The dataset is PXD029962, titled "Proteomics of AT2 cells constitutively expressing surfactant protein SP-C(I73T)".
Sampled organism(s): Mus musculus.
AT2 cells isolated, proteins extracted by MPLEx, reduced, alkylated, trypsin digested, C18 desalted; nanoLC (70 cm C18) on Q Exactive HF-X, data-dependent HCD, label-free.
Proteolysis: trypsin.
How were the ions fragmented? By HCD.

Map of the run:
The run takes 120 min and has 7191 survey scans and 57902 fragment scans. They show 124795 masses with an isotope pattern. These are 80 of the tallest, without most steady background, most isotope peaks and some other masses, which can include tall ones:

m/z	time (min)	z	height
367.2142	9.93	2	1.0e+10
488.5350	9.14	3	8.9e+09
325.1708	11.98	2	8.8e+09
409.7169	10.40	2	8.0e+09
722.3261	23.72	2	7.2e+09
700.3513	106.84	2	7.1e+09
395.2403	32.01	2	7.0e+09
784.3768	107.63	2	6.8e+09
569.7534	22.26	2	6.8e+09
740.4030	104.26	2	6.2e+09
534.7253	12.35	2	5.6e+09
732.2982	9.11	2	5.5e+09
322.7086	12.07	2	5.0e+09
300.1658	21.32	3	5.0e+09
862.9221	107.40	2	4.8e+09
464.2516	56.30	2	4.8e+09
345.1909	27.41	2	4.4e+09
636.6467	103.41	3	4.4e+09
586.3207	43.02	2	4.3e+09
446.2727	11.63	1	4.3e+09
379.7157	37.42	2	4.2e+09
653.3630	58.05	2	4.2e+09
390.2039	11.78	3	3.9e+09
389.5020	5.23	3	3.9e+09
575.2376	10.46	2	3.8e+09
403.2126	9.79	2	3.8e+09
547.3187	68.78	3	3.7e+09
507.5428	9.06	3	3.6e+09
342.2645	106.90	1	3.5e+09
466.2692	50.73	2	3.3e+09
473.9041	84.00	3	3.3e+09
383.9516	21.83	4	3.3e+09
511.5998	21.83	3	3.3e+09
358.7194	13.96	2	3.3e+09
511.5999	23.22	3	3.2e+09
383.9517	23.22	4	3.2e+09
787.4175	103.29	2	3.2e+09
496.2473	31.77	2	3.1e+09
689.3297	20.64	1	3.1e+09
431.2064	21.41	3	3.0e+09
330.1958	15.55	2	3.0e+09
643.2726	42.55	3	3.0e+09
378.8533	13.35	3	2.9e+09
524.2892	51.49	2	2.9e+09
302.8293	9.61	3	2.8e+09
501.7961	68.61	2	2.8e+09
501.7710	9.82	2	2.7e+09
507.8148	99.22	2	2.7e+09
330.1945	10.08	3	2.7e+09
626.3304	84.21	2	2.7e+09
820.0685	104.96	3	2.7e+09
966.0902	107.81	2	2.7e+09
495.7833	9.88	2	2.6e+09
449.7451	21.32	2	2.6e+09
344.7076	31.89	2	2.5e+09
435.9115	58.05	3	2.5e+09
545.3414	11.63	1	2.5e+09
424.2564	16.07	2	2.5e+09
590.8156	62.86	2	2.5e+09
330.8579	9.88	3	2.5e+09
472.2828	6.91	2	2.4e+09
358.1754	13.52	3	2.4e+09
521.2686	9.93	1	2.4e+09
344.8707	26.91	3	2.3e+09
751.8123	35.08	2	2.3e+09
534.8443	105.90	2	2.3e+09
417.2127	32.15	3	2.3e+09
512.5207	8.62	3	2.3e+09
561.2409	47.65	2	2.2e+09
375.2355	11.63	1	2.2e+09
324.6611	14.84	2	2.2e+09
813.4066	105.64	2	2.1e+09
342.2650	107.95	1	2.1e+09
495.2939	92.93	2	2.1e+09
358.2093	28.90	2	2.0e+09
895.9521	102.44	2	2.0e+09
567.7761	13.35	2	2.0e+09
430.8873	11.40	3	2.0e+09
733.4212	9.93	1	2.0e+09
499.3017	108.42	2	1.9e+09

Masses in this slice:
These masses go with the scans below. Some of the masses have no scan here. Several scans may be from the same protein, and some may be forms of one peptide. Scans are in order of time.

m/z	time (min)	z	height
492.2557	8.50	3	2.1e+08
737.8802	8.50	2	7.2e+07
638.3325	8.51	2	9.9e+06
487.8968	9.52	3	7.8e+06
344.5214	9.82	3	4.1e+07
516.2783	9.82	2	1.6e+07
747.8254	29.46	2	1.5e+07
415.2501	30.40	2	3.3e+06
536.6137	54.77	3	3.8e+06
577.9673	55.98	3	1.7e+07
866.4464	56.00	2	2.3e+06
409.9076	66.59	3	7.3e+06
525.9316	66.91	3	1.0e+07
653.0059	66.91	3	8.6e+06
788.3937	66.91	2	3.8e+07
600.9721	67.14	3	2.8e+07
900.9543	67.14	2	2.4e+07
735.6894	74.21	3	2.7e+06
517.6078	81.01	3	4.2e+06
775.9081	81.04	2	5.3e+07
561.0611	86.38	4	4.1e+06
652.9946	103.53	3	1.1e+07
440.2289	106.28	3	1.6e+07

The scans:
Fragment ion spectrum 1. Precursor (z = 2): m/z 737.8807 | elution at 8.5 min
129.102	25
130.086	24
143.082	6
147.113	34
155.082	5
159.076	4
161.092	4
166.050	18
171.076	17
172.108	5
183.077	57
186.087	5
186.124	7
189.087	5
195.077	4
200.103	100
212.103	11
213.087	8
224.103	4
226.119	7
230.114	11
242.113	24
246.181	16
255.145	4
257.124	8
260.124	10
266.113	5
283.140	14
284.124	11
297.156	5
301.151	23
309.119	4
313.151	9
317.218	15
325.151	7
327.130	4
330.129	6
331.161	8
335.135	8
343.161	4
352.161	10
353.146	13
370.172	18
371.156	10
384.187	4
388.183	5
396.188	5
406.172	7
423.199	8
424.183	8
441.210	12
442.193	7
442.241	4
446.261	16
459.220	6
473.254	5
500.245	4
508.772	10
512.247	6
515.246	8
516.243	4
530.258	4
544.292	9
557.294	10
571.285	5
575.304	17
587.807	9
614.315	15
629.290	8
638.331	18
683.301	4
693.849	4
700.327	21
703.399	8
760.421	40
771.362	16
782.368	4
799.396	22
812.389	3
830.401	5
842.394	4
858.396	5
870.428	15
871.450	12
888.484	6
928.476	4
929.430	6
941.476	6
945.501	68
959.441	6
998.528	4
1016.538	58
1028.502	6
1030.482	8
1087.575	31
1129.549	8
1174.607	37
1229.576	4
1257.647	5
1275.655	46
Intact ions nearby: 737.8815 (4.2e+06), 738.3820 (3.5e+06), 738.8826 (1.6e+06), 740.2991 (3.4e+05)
Peak identities: 147.113 y1 +K | 246.181 y2 +V | 317.218 y3 +A | 446.261 y4 +E | 575.304 y5 +E | 703.399 y6 +K | 760.421 y7 +G | 888.484 y8 +Q | 945.501 y9 +G | 473.254 y9^2 | 1016.538 y10 +A | 508.772 y10^2 | 1087.575 y11 +A | 544.292 y11^2 | 1174.607 y12 +S | 587.807 y12^2 | 1275.655 y13 +T | 638.331 y13^2 | 200.103 b2 +AQ | 301.151 b3 +T | 388.183 b4 +S | 459.220 b5 +A | 530.258 b6 +A | 1229.576 b13 | 129.102 y1-H2O | 130.086 y1-NH3 | 557.294 y5-H2O | 871.450 y8-NH3 | 928.476 y9-NH3 | 998.528 y10-H2O | 1257.647 y13-H2O | 693.849 y14-NH3^2 | 183.077 b2-NH3 | 283.140 b3-H2O | 284.124 b3-NH3 | 370.172 b4-H2O | 371.156 b4-NH3 | 441.210 b5-H2O | 442.193 b5-NH3 | 512.247 b6-H2O | 172.108 a2 | 143.082 AA internal | 159.076 SA internal | 161.092 TS-CO internal | 171.076 TS-H2O internal | 186.087 GQ internal | 186.124 GK internal | 189.087 TS internal | 212.103 QT-H2O internal | 230.114 QT internal | 242.113 TSA-H2O internal | 257.124 AGQ internal | 260.124 TSA internal | 330.129 EEA internal | 331.161 TSAA internal
Ranking: {"AQTSAAGQGKEEAVK": 0.99}

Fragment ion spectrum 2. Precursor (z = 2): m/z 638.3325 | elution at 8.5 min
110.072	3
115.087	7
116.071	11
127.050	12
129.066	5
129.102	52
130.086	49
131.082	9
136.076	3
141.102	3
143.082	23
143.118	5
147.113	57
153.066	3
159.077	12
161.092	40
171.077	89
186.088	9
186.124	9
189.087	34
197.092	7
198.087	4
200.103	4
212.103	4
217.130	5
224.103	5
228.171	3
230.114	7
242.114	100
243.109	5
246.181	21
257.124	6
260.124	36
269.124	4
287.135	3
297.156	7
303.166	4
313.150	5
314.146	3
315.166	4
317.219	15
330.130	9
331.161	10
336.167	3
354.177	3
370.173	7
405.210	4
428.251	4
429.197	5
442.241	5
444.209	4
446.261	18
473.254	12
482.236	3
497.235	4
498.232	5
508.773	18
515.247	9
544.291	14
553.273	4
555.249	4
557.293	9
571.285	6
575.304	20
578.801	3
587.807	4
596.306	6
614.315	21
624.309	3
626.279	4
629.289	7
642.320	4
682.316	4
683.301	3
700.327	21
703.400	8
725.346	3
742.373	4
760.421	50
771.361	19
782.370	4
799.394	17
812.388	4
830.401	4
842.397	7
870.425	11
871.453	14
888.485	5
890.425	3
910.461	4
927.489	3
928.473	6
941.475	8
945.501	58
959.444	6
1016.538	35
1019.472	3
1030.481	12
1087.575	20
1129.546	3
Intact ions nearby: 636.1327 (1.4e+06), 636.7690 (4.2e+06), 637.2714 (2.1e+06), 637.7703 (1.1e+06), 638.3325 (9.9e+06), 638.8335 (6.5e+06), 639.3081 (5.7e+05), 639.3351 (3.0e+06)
Compared with scan 1, this peptide measures about 199.10 Da lighter. Recurring here: that scan's y8, y9, y9^2, y10, y10^2, y11, y11^2 and y12^2. Moved by the same mass: that scan's b4 to 189.087 (b2 here), b5 to 260.124 (b3 here), b6 to 331.161 (b4 here), b13 to 1030.481 (b11 here).
Peak identities: 147.113 y1 +K | 246.181 y2 +V | 317.219 y3 +A | 446.261 y4 +E | 575.304 y5 +E | 703.400 y6 +K | 760.421 y7 +G | 888.485 y8 +Q | 945.501 y9 +G | 473.254 y9^2 | 1016.538 y10 +A | 508.773 y10^2 | 1087.575 y11 +A | 544.291 y11^2 | 587.807 y12^2 +S | 189.087 b2 +TS | 260.124 b3 +A | 331.161 b4 +A | 830.401 b9 | 959.444 b10 +E | 1030.481 b11 +A | 1129.546 b12 +V | 129.102 y1-H2O | 130.086 y1-NH3 | 228.171 y2-H2O | 428.251 y4-H2O | 557.293 y5-H2O | 871.453 y8-NH3 | 927.489 y9-H2O | 928.473 y9-NH3 | 578.801 y12-H2O^2 | 171.077 b2-H2O | 242.114 b3-H2O | 313.150 b4-H2O | 370.173 b5-H2O | 498.232 b6-H2O | 555.249 b7-H2O | 812.388 b9-H2O | 161.092 a2 | 303.166 a4 | 115.087 AA-CO internal | 129.066 AG internal | 131.082 SA-CO internal | 143.082 AA internal | 159.077 SA internal | 186.088 GQ internal | 186.124 GK internal | 200.103 AAG internal | 212.103 SAA-H2O internal | 230.114 SAA internal | 243.109 GQG internal | 257.124 AGQ internal | 287.135 SAAG internal | 297.156 GKE-H2O internal | 314.146 AGQG internal | 315.166 GKE internal | 330.130 EEA internal | 429.197 EEAV internal | 444.209 GKEE internal
Ranking: {"TSAAGQGKEEAVK": 0.99}

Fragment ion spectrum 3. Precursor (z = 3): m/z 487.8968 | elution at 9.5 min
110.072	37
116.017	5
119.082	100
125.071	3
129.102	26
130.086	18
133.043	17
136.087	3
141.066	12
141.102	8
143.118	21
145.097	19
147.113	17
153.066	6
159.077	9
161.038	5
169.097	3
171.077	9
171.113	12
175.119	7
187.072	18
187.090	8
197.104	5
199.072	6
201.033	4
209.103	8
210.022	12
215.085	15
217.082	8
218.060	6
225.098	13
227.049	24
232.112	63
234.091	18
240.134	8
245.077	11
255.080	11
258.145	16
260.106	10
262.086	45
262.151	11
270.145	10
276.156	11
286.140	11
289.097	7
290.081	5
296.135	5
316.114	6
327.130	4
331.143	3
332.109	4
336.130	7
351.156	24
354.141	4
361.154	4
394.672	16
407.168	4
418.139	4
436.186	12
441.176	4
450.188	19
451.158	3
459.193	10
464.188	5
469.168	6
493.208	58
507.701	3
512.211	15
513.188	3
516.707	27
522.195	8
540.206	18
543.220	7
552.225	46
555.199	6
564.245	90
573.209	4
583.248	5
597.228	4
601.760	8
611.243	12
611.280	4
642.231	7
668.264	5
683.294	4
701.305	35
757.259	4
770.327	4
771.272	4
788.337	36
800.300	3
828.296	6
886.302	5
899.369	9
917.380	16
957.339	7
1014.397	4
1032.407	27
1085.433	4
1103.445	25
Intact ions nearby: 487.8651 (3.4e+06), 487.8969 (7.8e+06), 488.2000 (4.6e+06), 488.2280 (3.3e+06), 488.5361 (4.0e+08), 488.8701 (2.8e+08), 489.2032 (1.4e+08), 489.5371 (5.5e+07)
Peak identities: none made
Ranking: no confident match

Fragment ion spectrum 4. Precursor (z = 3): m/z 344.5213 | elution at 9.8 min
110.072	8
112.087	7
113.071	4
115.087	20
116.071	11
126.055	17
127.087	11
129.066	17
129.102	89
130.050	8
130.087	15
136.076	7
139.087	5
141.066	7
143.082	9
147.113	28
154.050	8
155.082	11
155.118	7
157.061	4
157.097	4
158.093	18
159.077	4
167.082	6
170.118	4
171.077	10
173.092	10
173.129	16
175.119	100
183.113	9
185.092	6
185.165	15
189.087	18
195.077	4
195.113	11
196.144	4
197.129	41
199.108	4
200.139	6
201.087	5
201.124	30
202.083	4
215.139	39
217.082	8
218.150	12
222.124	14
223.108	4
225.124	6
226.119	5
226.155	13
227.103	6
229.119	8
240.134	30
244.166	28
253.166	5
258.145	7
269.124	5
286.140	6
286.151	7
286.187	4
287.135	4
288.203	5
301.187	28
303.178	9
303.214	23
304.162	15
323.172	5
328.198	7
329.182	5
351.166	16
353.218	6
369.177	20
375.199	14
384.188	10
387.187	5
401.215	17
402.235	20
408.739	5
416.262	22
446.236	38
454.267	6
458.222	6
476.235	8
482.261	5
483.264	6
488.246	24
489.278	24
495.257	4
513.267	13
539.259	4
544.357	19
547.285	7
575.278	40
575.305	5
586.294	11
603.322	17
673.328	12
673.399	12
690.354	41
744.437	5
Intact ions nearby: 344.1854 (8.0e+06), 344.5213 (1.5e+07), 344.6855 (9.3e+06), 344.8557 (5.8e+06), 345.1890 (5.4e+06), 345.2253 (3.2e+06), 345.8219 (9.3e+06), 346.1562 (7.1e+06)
Peak identities: 175.119 y1 +R | 303.178 y2 +Q | 416.262 y3 +L | 544.357 y4 +K | 673.399 y5 +E | 744.437 y6 +A | 217.082 b2 +SE | 158.093 y1-NH3 | 286.151 y2-NH3 | 328.198 y5-H2O^2 | 189.087 a2 | 112.087 imm. R-NH3
Ranking: {"SEAAEKLQR": 0.98}

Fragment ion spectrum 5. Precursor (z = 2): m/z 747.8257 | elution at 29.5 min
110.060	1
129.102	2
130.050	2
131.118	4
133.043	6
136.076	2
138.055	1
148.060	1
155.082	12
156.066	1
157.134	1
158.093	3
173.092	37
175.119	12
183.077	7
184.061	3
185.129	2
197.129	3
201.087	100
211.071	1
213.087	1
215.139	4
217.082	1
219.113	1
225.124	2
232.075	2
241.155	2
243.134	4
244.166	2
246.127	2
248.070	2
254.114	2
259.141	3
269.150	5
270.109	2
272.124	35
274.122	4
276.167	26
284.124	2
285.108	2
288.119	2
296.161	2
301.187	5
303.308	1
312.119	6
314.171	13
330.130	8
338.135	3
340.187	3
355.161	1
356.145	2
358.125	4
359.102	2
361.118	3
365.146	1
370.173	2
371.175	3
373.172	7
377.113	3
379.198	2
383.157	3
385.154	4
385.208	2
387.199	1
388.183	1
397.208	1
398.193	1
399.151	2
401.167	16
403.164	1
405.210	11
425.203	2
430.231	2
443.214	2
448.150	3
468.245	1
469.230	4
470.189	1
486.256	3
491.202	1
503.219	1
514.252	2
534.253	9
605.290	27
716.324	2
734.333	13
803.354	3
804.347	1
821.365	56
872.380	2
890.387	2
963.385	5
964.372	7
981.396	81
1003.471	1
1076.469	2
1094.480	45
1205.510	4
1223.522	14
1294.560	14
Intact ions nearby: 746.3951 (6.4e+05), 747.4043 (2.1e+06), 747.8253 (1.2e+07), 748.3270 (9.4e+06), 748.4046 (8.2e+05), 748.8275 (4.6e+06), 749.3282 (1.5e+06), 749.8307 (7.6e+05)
Peak identities: 175.119 y1 +R | 276.167 y2 +T | 405.210 y3 +E | 534.253 y4 +E | 605.290 y5 +A | 734.333 y6 +E | 821.365 y7 +S | 981.396 y8 +C[+57.0215] | 491.202 y8^2 | 1094.480 y9 +L | 1223.522 y10 +E | 1294.560 y11 +A | 201.087 b2 +AE | 272.124 b3 +A | 401.167 b4 +E | 514.252 b5 +L | 158.093 y1-NH3 | 259.141 y2-NH3 | 387.199 y3-H2O | 388.183 y3-NH3 | 716.324 y6-H2O | 803.354 y7-H2O | 963.385 y8-H2O | 964.372 y8-NH3 | 1076.469 y9-H2O | 1205.510 y10-H2O | 183.077 b2-H2O | 254.114 b3-H2O | 383.157 b4-H2O | 173.092 a2 | 373.172 a4 | 486.256 a5 | 215.139 EL-CO internal | 217.082 SE internal | 225.124 EL-H2O internal | 243.134 EL internal | 246.127 LC[+57.0215]-CO internal | 248.070 C[+57.0215]S internal | 270.109 SEA-H2O internal | 274.122 LC[+57.0215] internal | 288.119 SEA internal | 296.161 AEL-H2O internal | 312.119 EAE-H2O internal | 314.171 AEL internal | 330.130 EAE internal | 359.102 C[+57.0215]SE-H2O internal | 377.113 C[+57.0215]SE internal | 385.154 ELC[+57.0215]-H2O internal | 403.164 ELC[+57.0215] internal | 443.214 EAEL internal | 448.150 C[+57.0215]SEA internal | 133.043 imm. C(cam)
Ranking: {"AEAELC[+57.0215]SEAEETR": 0.99}

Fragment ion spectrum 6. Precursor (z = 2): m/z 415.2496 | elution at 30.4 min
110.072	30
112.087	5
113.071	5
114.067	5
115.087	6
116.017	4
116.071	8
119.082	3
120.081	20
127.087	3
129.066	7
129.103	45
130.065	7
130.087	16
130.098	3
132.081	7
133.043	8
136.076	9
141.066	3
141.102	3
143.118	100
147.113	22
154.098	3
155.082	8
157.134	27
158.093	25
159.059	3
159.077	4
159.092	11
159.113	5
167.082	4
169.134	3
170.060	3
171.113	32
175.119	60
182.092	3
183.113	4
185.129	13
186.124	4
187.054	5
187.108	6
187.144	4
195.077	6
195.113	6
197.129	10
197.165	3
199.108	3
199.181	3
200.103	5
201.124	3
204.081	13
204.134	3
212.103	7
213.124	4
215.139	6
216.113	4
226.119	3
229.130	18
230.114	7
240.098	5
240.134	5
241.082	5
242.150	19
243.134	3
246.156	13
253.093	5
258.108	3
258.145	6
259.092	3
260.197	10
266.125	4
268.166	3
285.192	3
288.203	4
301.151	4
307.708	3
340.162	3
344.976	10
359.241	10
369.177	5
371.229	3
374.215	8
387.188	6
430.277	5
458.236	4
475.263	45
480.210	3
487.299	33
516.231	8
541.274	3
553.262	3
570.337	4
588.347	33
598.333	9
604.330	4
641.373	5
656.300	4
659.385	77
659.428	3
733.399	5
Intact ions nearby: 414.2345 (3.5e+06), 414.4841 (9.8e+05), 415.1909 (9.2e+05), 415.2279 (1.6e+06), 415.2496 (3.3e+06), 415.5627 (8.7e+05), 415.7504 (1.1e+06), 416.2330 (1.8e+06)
Peak identities: 175.119 y1 +R | 246.156 y2 +A | 374.215 y3 +Q | 475.263 y4 +T | 588.347 y5 +L | 659.385 y6 +A | 171.113 b2 +GI | 242.150 b3 +A | 158.093 y1-NH3 | 229.130 y2-NH3 | 458.236 y4-NH3 | 570.337 y5-H2O | 641.373 y6-H2O | 143.118 a2 | 157.134 IA-CO internal | 185.129 IA internal | 187.144 LT-CO internal | 197.129 LT-H2O internal | 200.103 QA internal | 212.103 TQ-H2O internal | 215.139 LT internal | 230.114 TQ internal | 301.151 TQA internal | 112.087 imm. R-NH3
Ranking: {"GIALTQAR": 0.99}

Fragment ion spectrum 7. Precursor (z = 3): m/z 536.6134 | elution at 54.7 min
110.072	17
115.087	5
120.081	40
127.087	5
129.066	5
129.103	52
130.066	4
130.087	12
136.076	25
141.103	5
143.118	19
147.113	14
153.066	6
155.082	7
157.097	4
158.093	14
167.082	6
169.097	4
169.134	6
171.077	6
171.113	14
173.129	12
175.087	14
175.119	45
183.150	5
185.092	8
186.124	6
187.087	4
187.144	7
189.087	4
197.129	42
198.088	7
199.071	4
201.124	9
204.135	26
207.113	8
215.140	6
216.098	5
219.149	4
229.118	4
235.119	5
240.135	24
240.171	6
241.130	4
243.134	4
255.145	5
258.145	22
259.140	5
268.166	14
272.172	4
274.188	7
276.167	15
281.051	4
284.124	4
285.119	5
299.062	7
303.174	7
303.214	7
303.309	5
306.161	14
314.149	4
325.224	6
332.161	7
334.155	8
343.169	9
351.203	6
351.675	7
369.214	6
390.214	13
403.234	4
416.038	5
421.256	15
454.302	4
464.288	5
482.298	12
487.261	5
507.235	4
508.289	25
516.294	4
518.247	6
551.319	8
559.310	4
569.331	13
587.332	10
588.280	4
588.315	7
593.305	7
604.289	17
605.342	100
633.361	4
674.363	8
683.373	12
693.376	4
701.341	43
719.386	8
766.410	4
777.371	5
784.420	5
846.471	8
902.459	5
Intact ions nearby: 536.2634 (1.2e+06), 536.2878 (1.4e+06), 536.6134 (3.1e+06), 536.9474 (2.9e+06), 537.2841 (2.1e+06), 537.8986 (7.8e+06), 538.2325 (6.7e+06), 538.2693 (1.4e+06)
Peak identities: 175.119 y1 +R | 274.188 y2 +V | 421.256 y3 +F | 508.289 y4 +S | 605.342 y5 +P | 303.174 y5^2 | 719.386 y6 +N | 171.113 b1 +[+57.0215]-L | 158.093 y1-NH3 | 588.315 y5-NH3 | 143.118 a1 | 314.149 PSF-H2O internal | 332.161 PSF internal | 120.081 imm. F
Ranking: {"[+57.0215]-LMATLSNTNPSFVR": 0.85, "anything else": 0.15}

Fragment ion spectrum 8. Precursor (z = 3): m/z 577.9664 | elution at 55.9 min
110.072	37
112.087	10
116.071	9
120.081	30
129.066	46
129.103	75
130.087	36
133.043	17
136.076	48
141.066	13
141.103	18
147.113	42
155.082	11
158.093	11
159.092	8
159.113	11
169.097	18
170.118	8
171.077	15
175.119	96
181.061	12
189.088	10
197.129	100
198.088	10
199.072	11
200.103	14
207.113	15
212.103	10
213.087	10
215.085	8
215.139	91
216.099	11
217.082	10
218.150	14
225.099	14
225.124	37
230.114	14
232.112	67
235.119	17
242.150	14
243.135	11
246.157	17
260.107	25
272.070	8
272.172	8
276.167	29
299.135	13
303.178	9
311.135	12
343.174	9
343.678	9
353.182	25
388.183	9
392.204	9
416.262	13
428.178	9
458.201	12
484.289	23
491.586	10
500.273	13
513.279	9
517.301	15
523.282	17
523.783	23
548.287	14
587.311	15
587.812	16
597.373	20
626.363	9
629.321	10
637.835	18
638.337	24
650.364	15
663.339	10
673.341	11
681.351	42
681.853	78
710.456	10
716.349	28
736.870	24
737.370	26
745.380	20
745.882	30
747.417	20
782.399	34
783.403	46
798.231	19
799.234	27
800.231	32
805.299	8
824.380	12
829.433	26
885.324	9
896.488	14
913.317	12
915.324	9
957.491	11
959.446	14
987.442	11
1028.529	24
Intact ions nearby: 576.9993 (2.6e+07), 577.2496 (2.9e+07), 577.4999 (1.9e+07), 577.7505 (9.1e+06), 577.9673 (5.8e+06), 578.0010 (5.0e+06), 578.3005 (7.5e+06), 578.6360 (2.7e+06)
Peak identities: 175.119 y1 +R | 517.301 y3 +WR | 523.282 y8^2 | 587.311 y9^2 +Q | 637.835 y10^2 +T | 681.351 y11^2 +S | 745.380 y12^2 +Q | 243.135 b2 +EL | 158.093 y1-NH3 | 500.273 y3-NH3 | 629.321 y4-NH3 | 716.349 y5-NH3 | 829.433 y6-NH3 | 957.491 y7-NH3 | 1028.529 y8-NH3 | 736.870 y12-NH3^2 | 225.124 b2-H2O | 353.182 b3-H2O | 215.139 a2 | 388.183 STQA internal | 112.087 imm. R-NH3 | 159.092 imm. W | 587.812 y9^2 isotope | 638.337 y10^2 isotope | 737.370 y12-NH3^2 isotope | 745.882 y12^2 isotope
Ranking: {"ELQSTQAQLSEWRR": 0.99}

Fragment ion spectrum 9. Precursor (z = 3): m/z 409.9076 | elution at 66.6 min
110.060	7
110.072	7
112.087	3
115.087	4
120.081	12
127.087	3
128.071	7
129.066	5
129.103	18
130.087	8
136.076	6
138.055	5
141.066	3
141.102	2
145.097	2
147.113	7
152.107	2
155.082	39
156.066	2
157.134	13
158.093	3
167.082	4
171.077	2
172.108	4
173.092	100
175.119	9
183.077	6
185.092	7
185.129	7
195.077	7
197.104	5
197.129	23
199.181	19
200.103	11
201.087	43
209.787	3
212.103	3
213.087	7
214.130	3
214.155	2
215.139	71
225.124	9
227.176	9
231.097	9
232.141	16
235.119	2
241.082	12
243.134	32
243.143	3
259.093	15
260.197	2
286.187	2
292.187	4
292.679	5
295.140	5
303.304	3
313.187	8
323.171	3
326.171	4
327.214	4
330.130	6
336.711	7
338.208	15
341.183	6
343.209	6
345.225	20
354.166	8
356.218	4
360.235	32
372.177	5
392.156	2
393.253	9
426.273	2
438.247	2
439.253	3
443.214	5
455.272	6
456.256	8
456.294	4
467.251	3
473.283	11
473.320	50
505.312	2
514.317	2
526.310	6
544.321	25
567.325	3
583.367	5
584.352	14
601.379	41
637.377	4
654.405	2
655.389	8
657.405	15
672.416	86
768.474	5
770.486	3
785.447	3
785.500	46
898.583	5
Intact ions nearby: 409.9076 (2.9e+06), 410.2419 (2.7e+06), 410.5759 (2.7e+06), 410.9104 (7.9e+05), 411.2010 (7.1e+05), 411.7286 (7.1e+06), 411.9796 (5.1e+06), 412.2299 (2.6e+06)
Peak identities: 147.113 y1 +K | 360.235 y3 +GR | 473.320 y4 +L | 601.379 y5 +Q | 672.416 y6 +A | 336.711 y6^2 | 785.500 y7 +L | 393.253 y7^2 | 898.583 y8 +L | 514.317 y9^2 +E | 201.087 b2 +AE | 330.130 b3 +E | 443.214 b4 +L | 129.103 y1-H2O | 130.087 y1-NH3 | 286.187 y2-NH3 | 343.209 y3-NH3 | 172.108 y3-NH3^2 | 456.294 y4-NH3 | 584.352 y5-NH3 | 292.679 y5-NH3^2 | 655.389 y6-NH3 | 768.474 y7-NH3 | 505.312 y9-H2O^2 | 183.077 b2-H2O | 173.092 a2 | 157.134 LA-CO internal | 185.129 LA internal | 199.181 LL-CO internal | 200.103 AQ internal | 214.130 GR internal | 215.139 EL-CO internal | 225.124 EL-H2O internal | 227.176 LL internal | 231.097 EE-CO internal | 241.082 EE-H2O internal | 243.134 EL internal | 259.093 EE internal | 313.187 LAQ internal | 327.214 LGR internal | 338.208 ELL-H2O internal | 354.166 EEL-H2O internal | 356.218 ELL internal | 372.177 EEL internal | 426.273 LLAQ internal | 455.272 QLGR internal | 112.087 imm. R-NH3
Ranking: {"AEELLAQLGRK": 0.99}

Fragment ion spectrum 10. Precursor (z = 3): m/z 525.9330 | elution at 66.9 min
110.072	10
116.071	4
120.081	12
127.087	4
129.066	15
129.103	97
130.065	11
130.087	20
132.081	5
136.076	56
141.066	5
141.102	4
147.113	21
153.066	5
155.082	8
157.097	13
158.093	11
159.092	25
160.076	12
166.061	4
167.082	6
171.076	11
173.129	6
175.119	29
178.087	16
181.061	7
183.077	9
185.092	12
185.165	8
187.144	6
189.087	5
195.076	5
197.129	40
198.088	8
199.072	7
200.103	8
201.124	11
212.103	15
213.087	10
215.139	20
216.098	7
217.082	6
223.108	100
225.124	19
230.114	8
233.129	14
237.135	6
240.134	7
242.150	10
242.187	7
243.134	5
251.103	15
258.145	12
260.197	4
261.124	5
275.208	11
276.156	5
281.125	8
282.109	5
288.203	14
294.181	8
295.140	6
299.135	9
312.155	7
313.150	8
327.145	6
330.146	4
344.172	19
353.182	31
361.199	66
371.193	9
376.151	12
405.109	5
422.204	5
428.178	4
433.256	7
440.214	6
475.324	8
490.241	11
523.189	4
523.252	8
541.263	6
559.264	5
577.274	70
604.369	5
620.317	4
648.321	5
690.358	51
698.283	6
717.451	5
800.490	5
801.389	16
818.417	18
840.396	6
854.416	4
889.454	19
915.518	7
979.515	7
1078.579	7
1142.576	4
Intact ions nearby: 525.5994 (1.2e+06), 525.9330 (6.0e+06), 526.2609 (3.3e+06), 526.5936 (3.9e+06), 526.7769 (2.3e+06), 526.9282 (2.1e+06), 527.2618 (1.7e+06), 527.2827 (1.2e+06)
Relative to scan 8, this peptide measures about 156.10 Da lighter. Recurring here: scan 8's b2 and y1. Shifted by that mass: that scan's y3 to 361.199 (y2 here).
Peak identities: 175.119 y1 +R | 361.199 y2 +W | 490.241 y3 +E | 577.274 y4 +S | 690.358 y5 +L | 818.417 y6 +Q | 889.454 y7 +A | 243.134 b2 +EL | 371.193 b3 +Q | 158.093 y1-NH3 | 344.172 y2-NH3 | 559.264 y4-H2O | 801.389 y6-NH3 | 225.124 b2-H2O | 353.182 b3-H2O | 440.214 b4-H2O | 541.263 b5-H2O | 215.139 a2 | 159.092 imm. W
Ranking: {"ELQSTQAQLSEWR": 0.99}
Apparently also in the isolation window: SYSPYDM[+15.9949]LESIKK (3+, m/z 526.26): 147.113 y1 | 251.103 b2 | 275.208 y2 | 475.324 y4 | 604.369 y5 | 717.451 y6 | 979.515 y8 | 1142.576 y9

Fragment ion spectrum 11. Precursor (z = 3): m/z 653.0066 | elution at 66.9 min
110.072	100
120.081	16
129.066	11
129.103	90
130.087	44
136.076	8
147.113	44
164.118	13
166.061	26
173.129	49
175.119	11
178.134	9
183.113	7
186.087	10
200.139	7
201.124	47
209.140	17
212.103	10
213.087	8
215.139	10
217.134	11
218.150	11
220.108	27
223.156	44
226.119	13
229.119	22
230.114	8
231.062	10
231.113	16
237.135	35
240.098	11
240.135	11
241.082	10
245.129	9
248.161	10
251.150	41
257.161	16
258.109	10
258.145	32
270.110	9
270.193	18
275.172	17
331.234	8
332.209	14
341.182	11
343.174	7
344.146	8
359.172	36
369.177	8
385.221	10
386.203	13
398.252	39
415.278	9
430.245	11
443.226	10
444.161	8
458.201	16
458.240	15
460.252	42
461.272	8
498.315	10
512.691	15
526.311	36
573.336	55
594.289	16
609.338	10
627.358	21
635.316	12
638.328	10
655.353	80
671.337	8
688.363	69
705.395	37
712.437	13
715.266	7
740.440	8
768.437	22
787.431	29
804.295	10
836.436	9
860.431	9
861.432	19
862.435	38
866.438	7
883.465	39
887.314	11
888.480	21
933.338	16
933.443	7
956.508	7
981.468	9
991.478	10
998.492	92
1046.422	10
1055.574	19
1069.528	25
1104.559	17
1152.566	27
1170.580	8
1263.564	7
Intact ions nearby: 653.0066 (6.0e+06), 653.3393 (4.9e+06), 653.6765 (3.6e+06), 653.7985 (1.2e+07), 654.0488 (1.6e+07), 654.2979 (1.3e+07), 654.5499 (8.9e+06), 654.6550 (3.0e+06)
Peak identities: 147.113 y1 +K | 275.172 y2 +Q | 460.252 y4 +GQ | 573.336 y5 +L | 688.363 y6 +D | 787.431 y7 +V | 888.480 y8 +T | 270.193 b2 +RL | 398.252 b3 +Q | 526.311 b4 +Q | 655.353 b5 +E | 768.437 b6 +L | 883.465 b7 +D | 998.492 b8 +D | 1069.528 b9 +A | 1170.580 b10 +T | 129.103 y1-H2O | 130.087 y1-NH3 | 257.161 y2-H2O | 258.145 y2-NH3 | 385.221 y3-H2O | 386.203 y3-NH3 | 443.226 y4-NH3 | 671.337 y6-NH3 | 638.328 b5-NH3 | 866.438 b7-NH3 | 981.468 b8-NH3 | 1152.566 b10-H2O | 498.315 a4 | 627.358 a5 | 740.440 a6 | 344.146 LDD internal
Ranking: {"RLQQELDDATVDLGQQK": 0.99}

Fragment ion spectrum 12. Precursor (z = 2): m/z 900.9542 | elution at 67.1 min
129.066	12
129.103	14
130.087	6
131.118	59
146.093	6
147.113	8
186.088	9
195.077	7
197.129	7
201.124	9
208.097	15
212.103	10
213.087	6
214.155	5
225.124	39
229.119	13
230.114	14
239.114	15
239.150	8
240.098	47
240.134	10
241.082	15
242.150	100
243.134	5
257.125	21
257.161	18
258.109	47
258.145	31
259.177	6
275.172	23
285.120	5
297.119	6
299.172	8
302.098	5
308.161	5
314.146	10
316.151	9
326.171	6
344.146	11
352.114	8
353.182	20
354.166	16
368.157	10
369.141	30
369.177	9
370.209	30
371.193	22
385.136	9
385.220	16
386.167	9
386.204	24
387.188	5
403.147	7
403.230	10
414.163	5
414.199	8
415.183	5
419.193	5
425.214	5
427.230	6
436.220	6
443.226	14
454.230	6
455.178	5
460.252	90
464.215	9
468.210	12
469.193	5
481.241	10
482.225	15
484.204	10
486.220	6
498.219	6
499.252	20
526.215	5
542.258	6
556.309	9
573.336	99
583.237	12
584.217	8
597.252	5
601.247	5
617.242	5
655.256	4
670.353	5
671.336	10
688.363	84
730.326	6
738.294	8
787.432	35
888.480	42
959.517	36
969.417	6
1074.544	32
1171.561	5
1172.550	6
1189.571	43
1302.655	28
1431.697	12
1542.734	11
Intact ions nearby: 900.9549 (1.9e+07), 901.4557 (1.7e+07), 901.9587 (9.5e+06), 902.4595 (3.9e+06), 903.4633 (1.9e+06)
Compared with scan 11, the neutral mass is about 156.10 Da lighter. Shared peaks include scan 11's y1, y2, y4, y5, y6, y7 and y8. Moved by the same mass: scan 11's b3 to 242.150 (b2 here), b4 to 370.209 (b3 here), b5 to 499.252 (b4 here).
Peak identities: 147.113 y1 +K | 275.172 y2 +Q | 403.230 y3 +Q | 460.252 y4 +G | 573.336 y5 +L | 688.363 y6 +D | 787.432 y7 +V | 888.480 y8 +T | 959.517 y9 +A | 1074.544 y10 +D | 1189.571 y11 +D | 1302.655 y12 +L | 1431.697 y13 +E | 242.150 b2 +LQ | 370.209 b3 +Q | 499.252 b4 +E | 129.103 y1-H2O | 130.087 y1-NH3 | 257.161 y2-H2O | 258.145 y2-NH3 | 385.220 y3-H2O | 386.204 y3-NH3 | 443.226 y4-NH3 | 556.309 y5-NH3 | 670.353 y6-H2O | 671.336 y6-NH3 | 1171.561 y11-H2O | 1172.550 y11-NH3 | 1542.734 y14-NH3 | 225.124 b2-NH3 | 353.182 b3-NH3 | 481.241 b4-H2O | 482.225 b4-NH3 | 214.155 a2 | 186.088 GQ internal | 201.124 TV internal | 229.119 LD internal | 230.114 QE-CO internal | 240.098 QE-H2O internal | 243.134 EL internal | 257.125 QQ internal | 258.109 QE internal | 299.172 LGQ internal | 302.098 DDA internal | 314.146 GQQ internal | 316.151 TVD internal | 344.146 LDD internal | 368.157 QQE-H2O internal | 371.193 QEL internal | 386.167 QQE internal | 387.188 DATV internal | 403.147 DDAT internal | 414.199 DLGQ internal | 415.183 LDDA internal | 427.230 LGQQ internal | 486.220 QELD internal
Ranking: {"LQQELDDATVDLGQQK": 0.99}

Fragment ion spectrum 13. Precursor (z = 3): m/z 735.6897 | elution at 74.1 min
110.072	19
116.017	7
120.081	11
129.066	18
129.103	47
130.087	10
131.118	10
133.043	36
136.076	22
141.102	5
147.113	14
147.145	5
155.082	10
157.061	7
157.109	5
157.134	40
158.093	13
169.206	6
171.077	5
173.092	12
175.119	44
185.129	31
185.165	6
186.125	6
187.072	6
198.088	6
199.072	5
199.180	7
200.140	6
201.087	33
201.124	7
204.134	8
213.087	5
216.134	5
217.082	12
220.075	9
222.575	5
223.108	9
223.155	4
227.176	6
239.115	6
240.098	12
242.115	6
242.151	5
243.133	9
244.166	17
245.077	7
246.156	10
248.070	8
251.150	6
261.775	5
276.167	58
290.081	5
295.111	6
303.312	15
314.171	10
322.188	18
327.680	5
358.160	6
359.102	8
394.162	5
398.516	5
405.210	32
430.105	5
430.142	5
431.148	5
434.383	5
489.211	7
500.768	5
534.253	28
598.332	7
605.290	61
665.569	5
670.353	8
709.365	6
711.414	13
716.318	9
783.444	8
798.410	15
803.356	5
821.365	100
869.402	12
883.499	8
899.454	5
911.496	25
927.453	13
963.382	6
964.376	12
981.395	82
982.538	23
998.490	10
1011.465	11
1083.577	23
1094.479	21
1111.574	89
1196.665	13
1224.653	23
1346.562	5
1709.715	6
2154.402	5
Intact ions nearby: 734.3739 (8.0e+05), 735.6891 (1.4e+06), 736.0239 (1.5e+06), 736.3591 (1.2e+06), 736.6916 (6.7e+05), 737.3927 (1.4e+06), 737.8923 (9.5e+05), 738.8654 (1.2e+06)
Compared with scan 5, this peptide measures about 710.41 Da heavier. Shared peaks include scan 5's y1, y2, y3, y4, y5, y7, y8 and y9. Shifted by that mass: that scan's b2 to 911.496 (b8 here), b3 to 982.538 (b9 here), b4 to 1111.574 (b10 here), b5 to 1224.653 (b11 here).
Peak identities: 175.119 y1 +R | 276.167 y2 +T | 405.210 y3 +E | 534.253 y4 +E | 605.290 y5 +A | 821.365 y7 +SE | 981.395 y8 +C[+57.0215] | 1094.479 y9 +L | 185.129 b2 +LA | 314.171 b3 +E | 711.414 b6 +QLR | 911.496 b8 +AE | 982.538 b9 +A | 1111.574 b10 +E | 1224.653 b11 +L | 157.109 y1-H2O | 158.093 y1-NH3 | 716.318 y6-H2O | 803.356 y7-H2O | 963.382 y8-H2O | 964.376 y8-NH3 | 157.134 a2 | 883.499 a8 | 1083.577 a10 | 1196.665 a11 | 173.092 AE-CO internal | 199.072 SE-H2O internal | 201.087 AE internal | 217.082 SE internal | 220.075 C[+57.0215]S-CO internal | 242.151 QL internal | 243.133 EL internal | 248.070 C[+57.0215]S internal | 133.043 imm. C(cam)
Ranking: {"LAEQLRAEAELC[+57.0215]SEAEETR": 0.99}

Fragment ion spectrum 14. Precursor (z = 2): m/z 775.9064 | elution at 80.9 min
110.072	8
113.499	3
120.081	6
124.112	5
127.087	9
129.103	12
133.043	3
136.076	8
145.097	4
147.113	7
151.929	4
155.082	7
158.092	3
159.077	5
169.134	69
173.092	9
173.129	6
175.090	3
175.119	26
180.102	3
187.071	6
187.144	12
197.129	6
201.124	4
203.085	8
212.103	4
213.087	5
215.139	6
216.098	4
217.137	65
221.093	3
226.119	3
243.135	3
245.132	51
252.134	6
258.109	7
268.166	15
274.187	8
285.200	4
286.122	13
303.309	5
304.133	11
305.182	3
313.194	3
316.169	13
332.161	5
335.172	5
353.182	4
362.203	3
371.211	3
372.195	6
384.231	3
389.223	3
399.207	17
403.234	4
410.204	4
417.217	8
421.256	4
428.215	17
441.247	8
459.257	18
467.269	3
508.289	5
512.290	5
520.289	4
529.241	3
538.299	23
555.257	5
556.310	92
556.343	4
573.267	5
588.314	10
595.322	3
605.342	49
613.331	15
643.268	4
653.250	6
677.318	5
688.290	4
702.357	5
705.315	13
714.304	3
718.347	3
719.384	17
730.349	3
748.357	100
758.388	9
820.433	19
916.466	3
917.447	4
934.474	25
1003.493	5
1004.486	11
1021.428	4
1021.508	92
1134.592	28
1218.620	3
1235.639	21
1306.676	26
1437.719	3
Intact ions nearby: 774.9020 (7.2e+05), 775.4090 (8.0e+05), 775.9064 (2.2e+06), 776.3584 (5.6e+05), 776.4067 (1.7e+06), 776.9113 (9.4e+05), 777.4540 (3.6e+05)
Against scan 7, the neutral mass is about 57.02 Da lighter. Shared peaks include that scan's y1, y2, y3, y4, y5 and y6.
Peak identities: 175.119 y1 +R | 274.187 y2 +V | 421.256 y3 +F | 508.289 y4 +S | 605.342 y5 +P | 719.384 y6 +N | 820.433 y7 +T | 934.474 y8 +N | 1021.508 y9 +S | 1134.592 y10 +L | 1235.639 y11 +T | 1306.676 y12 +A | 1437.719 y13 +M | 245.132 b2 +LM | 316.169 b3 +A | 417.217 b4 +T | 158.092 y1-NH3 | 588.314 y5-NH3 | 702.357 y6-NH3 | 916.466 y8-H2O | 917.447 y8-NH3 | 1003.493 y9-H2O | 1004.486 y9-NH3 | 1218.620 y11-NH3 | 399.207 b4-H2O | 512.290 b5-H2O | 217.137 a2 | 389.223 a4 | 145.097 AT-CO internal | 155.082 AT-H2O internal | 173.092 AT internal | 173.129 LS-CO internal | 175.090 MA-CO internal | 187.144 TL-CO internal | 197.129 TL-H2O internal | 201.124 LS internal | 203.085 MA internal | 212.103 NP internal | 215.139 TL internal | 216.098 NT internal | 286.122 MAT-H2O internal | 304.133 MAT internal | 332.161 PSF internal | 120.081 imm. F
Ranking: {"LMATLSNTNPSFVR": 0.99}

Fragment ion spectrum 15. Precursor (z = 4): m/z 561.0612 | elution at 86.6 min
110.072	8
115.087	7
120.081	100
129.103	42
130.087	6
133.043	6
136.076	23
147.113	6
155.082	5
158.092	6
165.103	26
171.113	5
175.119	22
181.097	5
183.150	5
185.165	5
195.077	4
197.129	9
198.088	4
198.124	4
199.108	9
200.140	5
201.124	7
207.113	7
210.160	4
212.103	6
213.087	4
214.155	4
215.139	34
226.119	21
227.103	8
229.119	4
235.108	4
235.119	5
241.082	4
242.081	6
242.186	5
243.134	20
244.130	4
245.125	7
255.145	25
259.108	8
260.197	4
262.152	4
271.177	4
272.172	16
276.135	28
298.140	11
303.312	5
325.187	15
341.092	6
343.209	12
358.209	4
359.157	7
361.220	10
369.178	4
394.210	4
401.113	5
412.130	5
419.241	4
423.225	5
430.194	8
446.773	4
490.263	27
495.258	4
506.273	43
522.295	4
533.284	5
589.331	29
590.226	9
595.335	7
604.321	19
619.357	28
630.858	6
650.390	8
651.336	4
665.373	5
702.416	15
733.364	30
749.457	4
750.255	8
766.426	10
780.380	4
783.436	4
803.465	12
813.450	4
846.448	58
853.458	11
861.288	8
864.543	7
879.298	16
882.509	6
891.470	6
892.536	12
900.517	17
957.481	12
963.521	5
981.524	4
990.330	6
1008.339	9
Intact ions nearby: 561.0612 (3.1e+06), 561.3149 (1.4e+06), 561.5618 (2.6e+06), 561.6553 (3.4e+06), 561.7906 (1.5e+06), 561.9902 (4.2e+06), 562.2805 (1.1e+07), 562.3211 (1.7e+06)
Peak identities: 175.119 y1 +R | 272.172 y2 +P | 343.209 y3 +A | 506.273 y4 +Y | 619.357 y5 +L | 766.426 y6 +F | 853.458 y7 +S | 981.524 y8 +Q | 892.536 b9 | 446.773 b9^2 | 595.335 b12^2 +PEA | 630.858 b13^2 +A | 158.092 y1-NH3 | 255.145 y2-NH3 | 245.125 y4-NH3^2 | 210.160 b2-H2O | 864.543 a9 | 298.140 PEA internal | 369.178 PEAA internal | 423.225 PVPE internal | 495.258 FLYA internal | 120.081 imm. F | 136.076 imm. Y
Ranking: {"KVASRPGPVPEAAQSFLYAPR": 0.99}

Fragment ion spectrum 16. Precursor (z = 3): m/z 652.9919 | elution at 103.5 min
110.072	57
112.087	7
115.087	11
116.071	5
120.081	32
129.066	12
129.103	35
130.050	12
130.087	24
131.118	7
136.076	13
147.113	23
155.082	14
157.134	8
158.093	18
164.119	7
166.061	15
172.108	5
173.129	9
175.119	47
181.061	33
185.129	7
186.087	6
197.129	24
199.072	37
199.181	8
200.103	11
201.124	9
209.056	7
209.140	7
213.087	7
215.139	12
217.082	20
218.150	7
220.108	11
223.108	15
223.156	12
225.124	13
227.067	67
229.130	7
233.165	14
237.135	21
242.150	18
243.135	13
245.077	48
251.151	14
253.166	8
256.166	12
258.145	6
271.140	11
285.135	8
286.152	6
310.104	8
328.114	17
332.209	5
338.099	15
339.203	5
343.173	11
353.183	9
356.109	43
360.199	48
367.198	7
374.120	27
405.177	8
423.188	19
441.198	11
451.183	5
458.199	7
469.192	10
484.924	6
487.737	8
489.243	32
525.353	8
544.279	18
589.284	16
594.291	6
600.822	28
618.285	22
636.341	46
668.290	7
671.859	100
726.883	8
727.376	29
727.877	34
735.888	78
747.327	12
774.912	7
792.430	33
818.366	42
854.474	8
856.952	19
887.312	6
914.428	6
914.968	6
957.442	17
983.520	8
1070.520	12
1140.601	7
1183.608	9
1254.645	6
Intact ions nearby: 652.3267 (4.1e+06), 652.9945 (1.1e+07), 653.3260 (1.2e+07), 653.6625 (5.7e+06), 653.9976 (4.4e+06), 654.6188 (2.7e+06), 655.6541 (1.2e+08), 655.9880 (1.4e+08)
Peak identities: 175.119 y1 +R | 360.199 y4 +GGA | 489.243 y5 +E | 618.285 y6 +E | 747.327 y7 +E | 818.366 y8 +A | 487.737 y9^2 +R | 544.279 y10^2 +L | 600.822 y11^2 +L | 636.341 y12^2 +A | 671.859 y13^2 +A | 735.888 y14^2 +Q | 792.430 y15^2 +L | 856.952 y16^2 +E | 245.077 b2 +ED | 374.120 b3 +E | 158.093 y1-NH3 | 229.130 y2-NH3 | 286.152 y3-NH3 | 343.173 y4-NH3 | 957.442 y9-NH3 | 1070.520 y10-NH3 | 1183.608 y11-NH3 | 1254.645 y12-NH3 | 726.883 y14-H2O^2 | 727.376 y14-NH3^2 | 227.067 b2-H2O | 356.109 b3-H2O | 469.192 b4-H2O | 668.290 b6-H2O | 217.082 a2 | 129.066 GA internal | 157.134 AL-CO internal | 172.108 QA-CO internal | 185.129 AL internal | 186.087 GGA internal | 200.103 QA internal | 215.139 EL-CO internal | 225.124 EL-H2O internal | 242.150 LQ internal | 243.135 EL internal | 256.166 AAL internal | 271.140 QAA internal | 112.087 imm. R-NH3 | 727.877 y14-NH3^2 isotope
Ranking: {"EDELQAALLRAEEEGGAR": 0.99}

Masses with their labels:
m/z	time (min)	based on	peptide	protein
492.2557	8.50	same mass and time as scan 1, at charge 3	AQTSAAGQGKEEAVK	Myh14
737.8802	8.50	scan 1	AQTSAAGQGKEEAVK	Myh14
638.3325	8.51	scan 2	TSAAGQGKEEAVK	Myh14
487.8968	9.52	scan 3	no label	-
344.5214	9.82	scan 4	SEAAEKLQR	Myh14
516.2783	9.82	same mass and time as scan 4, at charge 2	SEAAEKLQR	Myh14
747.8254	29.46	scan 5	AEAELC[+57.0215]SEAEETR	Myh14
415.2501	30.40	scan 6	GIALTQAR	Sptlc1
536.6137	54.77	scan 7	[+57.0215]-LMATLSNTNPSFVR	Myh14
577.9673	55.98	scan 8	ELQSTQAQLSEWRR	Myh14
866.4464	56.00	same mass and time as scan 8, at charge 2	ELQSTQAQLSEWRR	Myh14
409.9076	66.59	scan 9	AEELLAQLGRK	Myh14
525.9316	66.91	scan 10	ELQSTQAQLSEWR	Myh14
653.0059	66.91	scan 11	RLQQELDDATVDLGQQK	Myh14
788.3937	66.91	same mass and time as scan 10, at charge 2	ELQSTQAQLSEWR	Myh14
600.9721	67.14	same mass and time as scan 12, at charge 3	LQQELDDATVDLGQQK	Myh14
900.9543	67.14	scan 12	LQQELDDATVDLGQQK	Myh14
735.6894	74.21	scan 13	LAEQLRAEAELC[+57.0215]SEAEETR	Myh14
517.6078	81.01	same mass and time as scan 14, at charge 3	LMATLSNTNPSFVR	Myh14
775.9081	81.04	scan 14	LMATLSNTNPSFVR	Myh14
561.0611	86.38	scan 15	KVASRPGPVPEAAQSFLYAPR	Myh14
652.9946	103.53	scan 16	EDELQAALLRAEEEGGAR	Myh14
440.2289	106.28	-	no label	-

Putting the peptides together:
- Scans 1, 2, 4, 5, 7, 8, 9, 10, 11, 12, 13, 14, 15 and 16: 13 peptides of Myosin-14 (Myh14, Q6URW6). These scans cover residues 12-32, 685-698, 913-931, 1099-1127, 1297-1305, 1386-1399, 1445-1461 and 1652-1666 of its 2000 residues.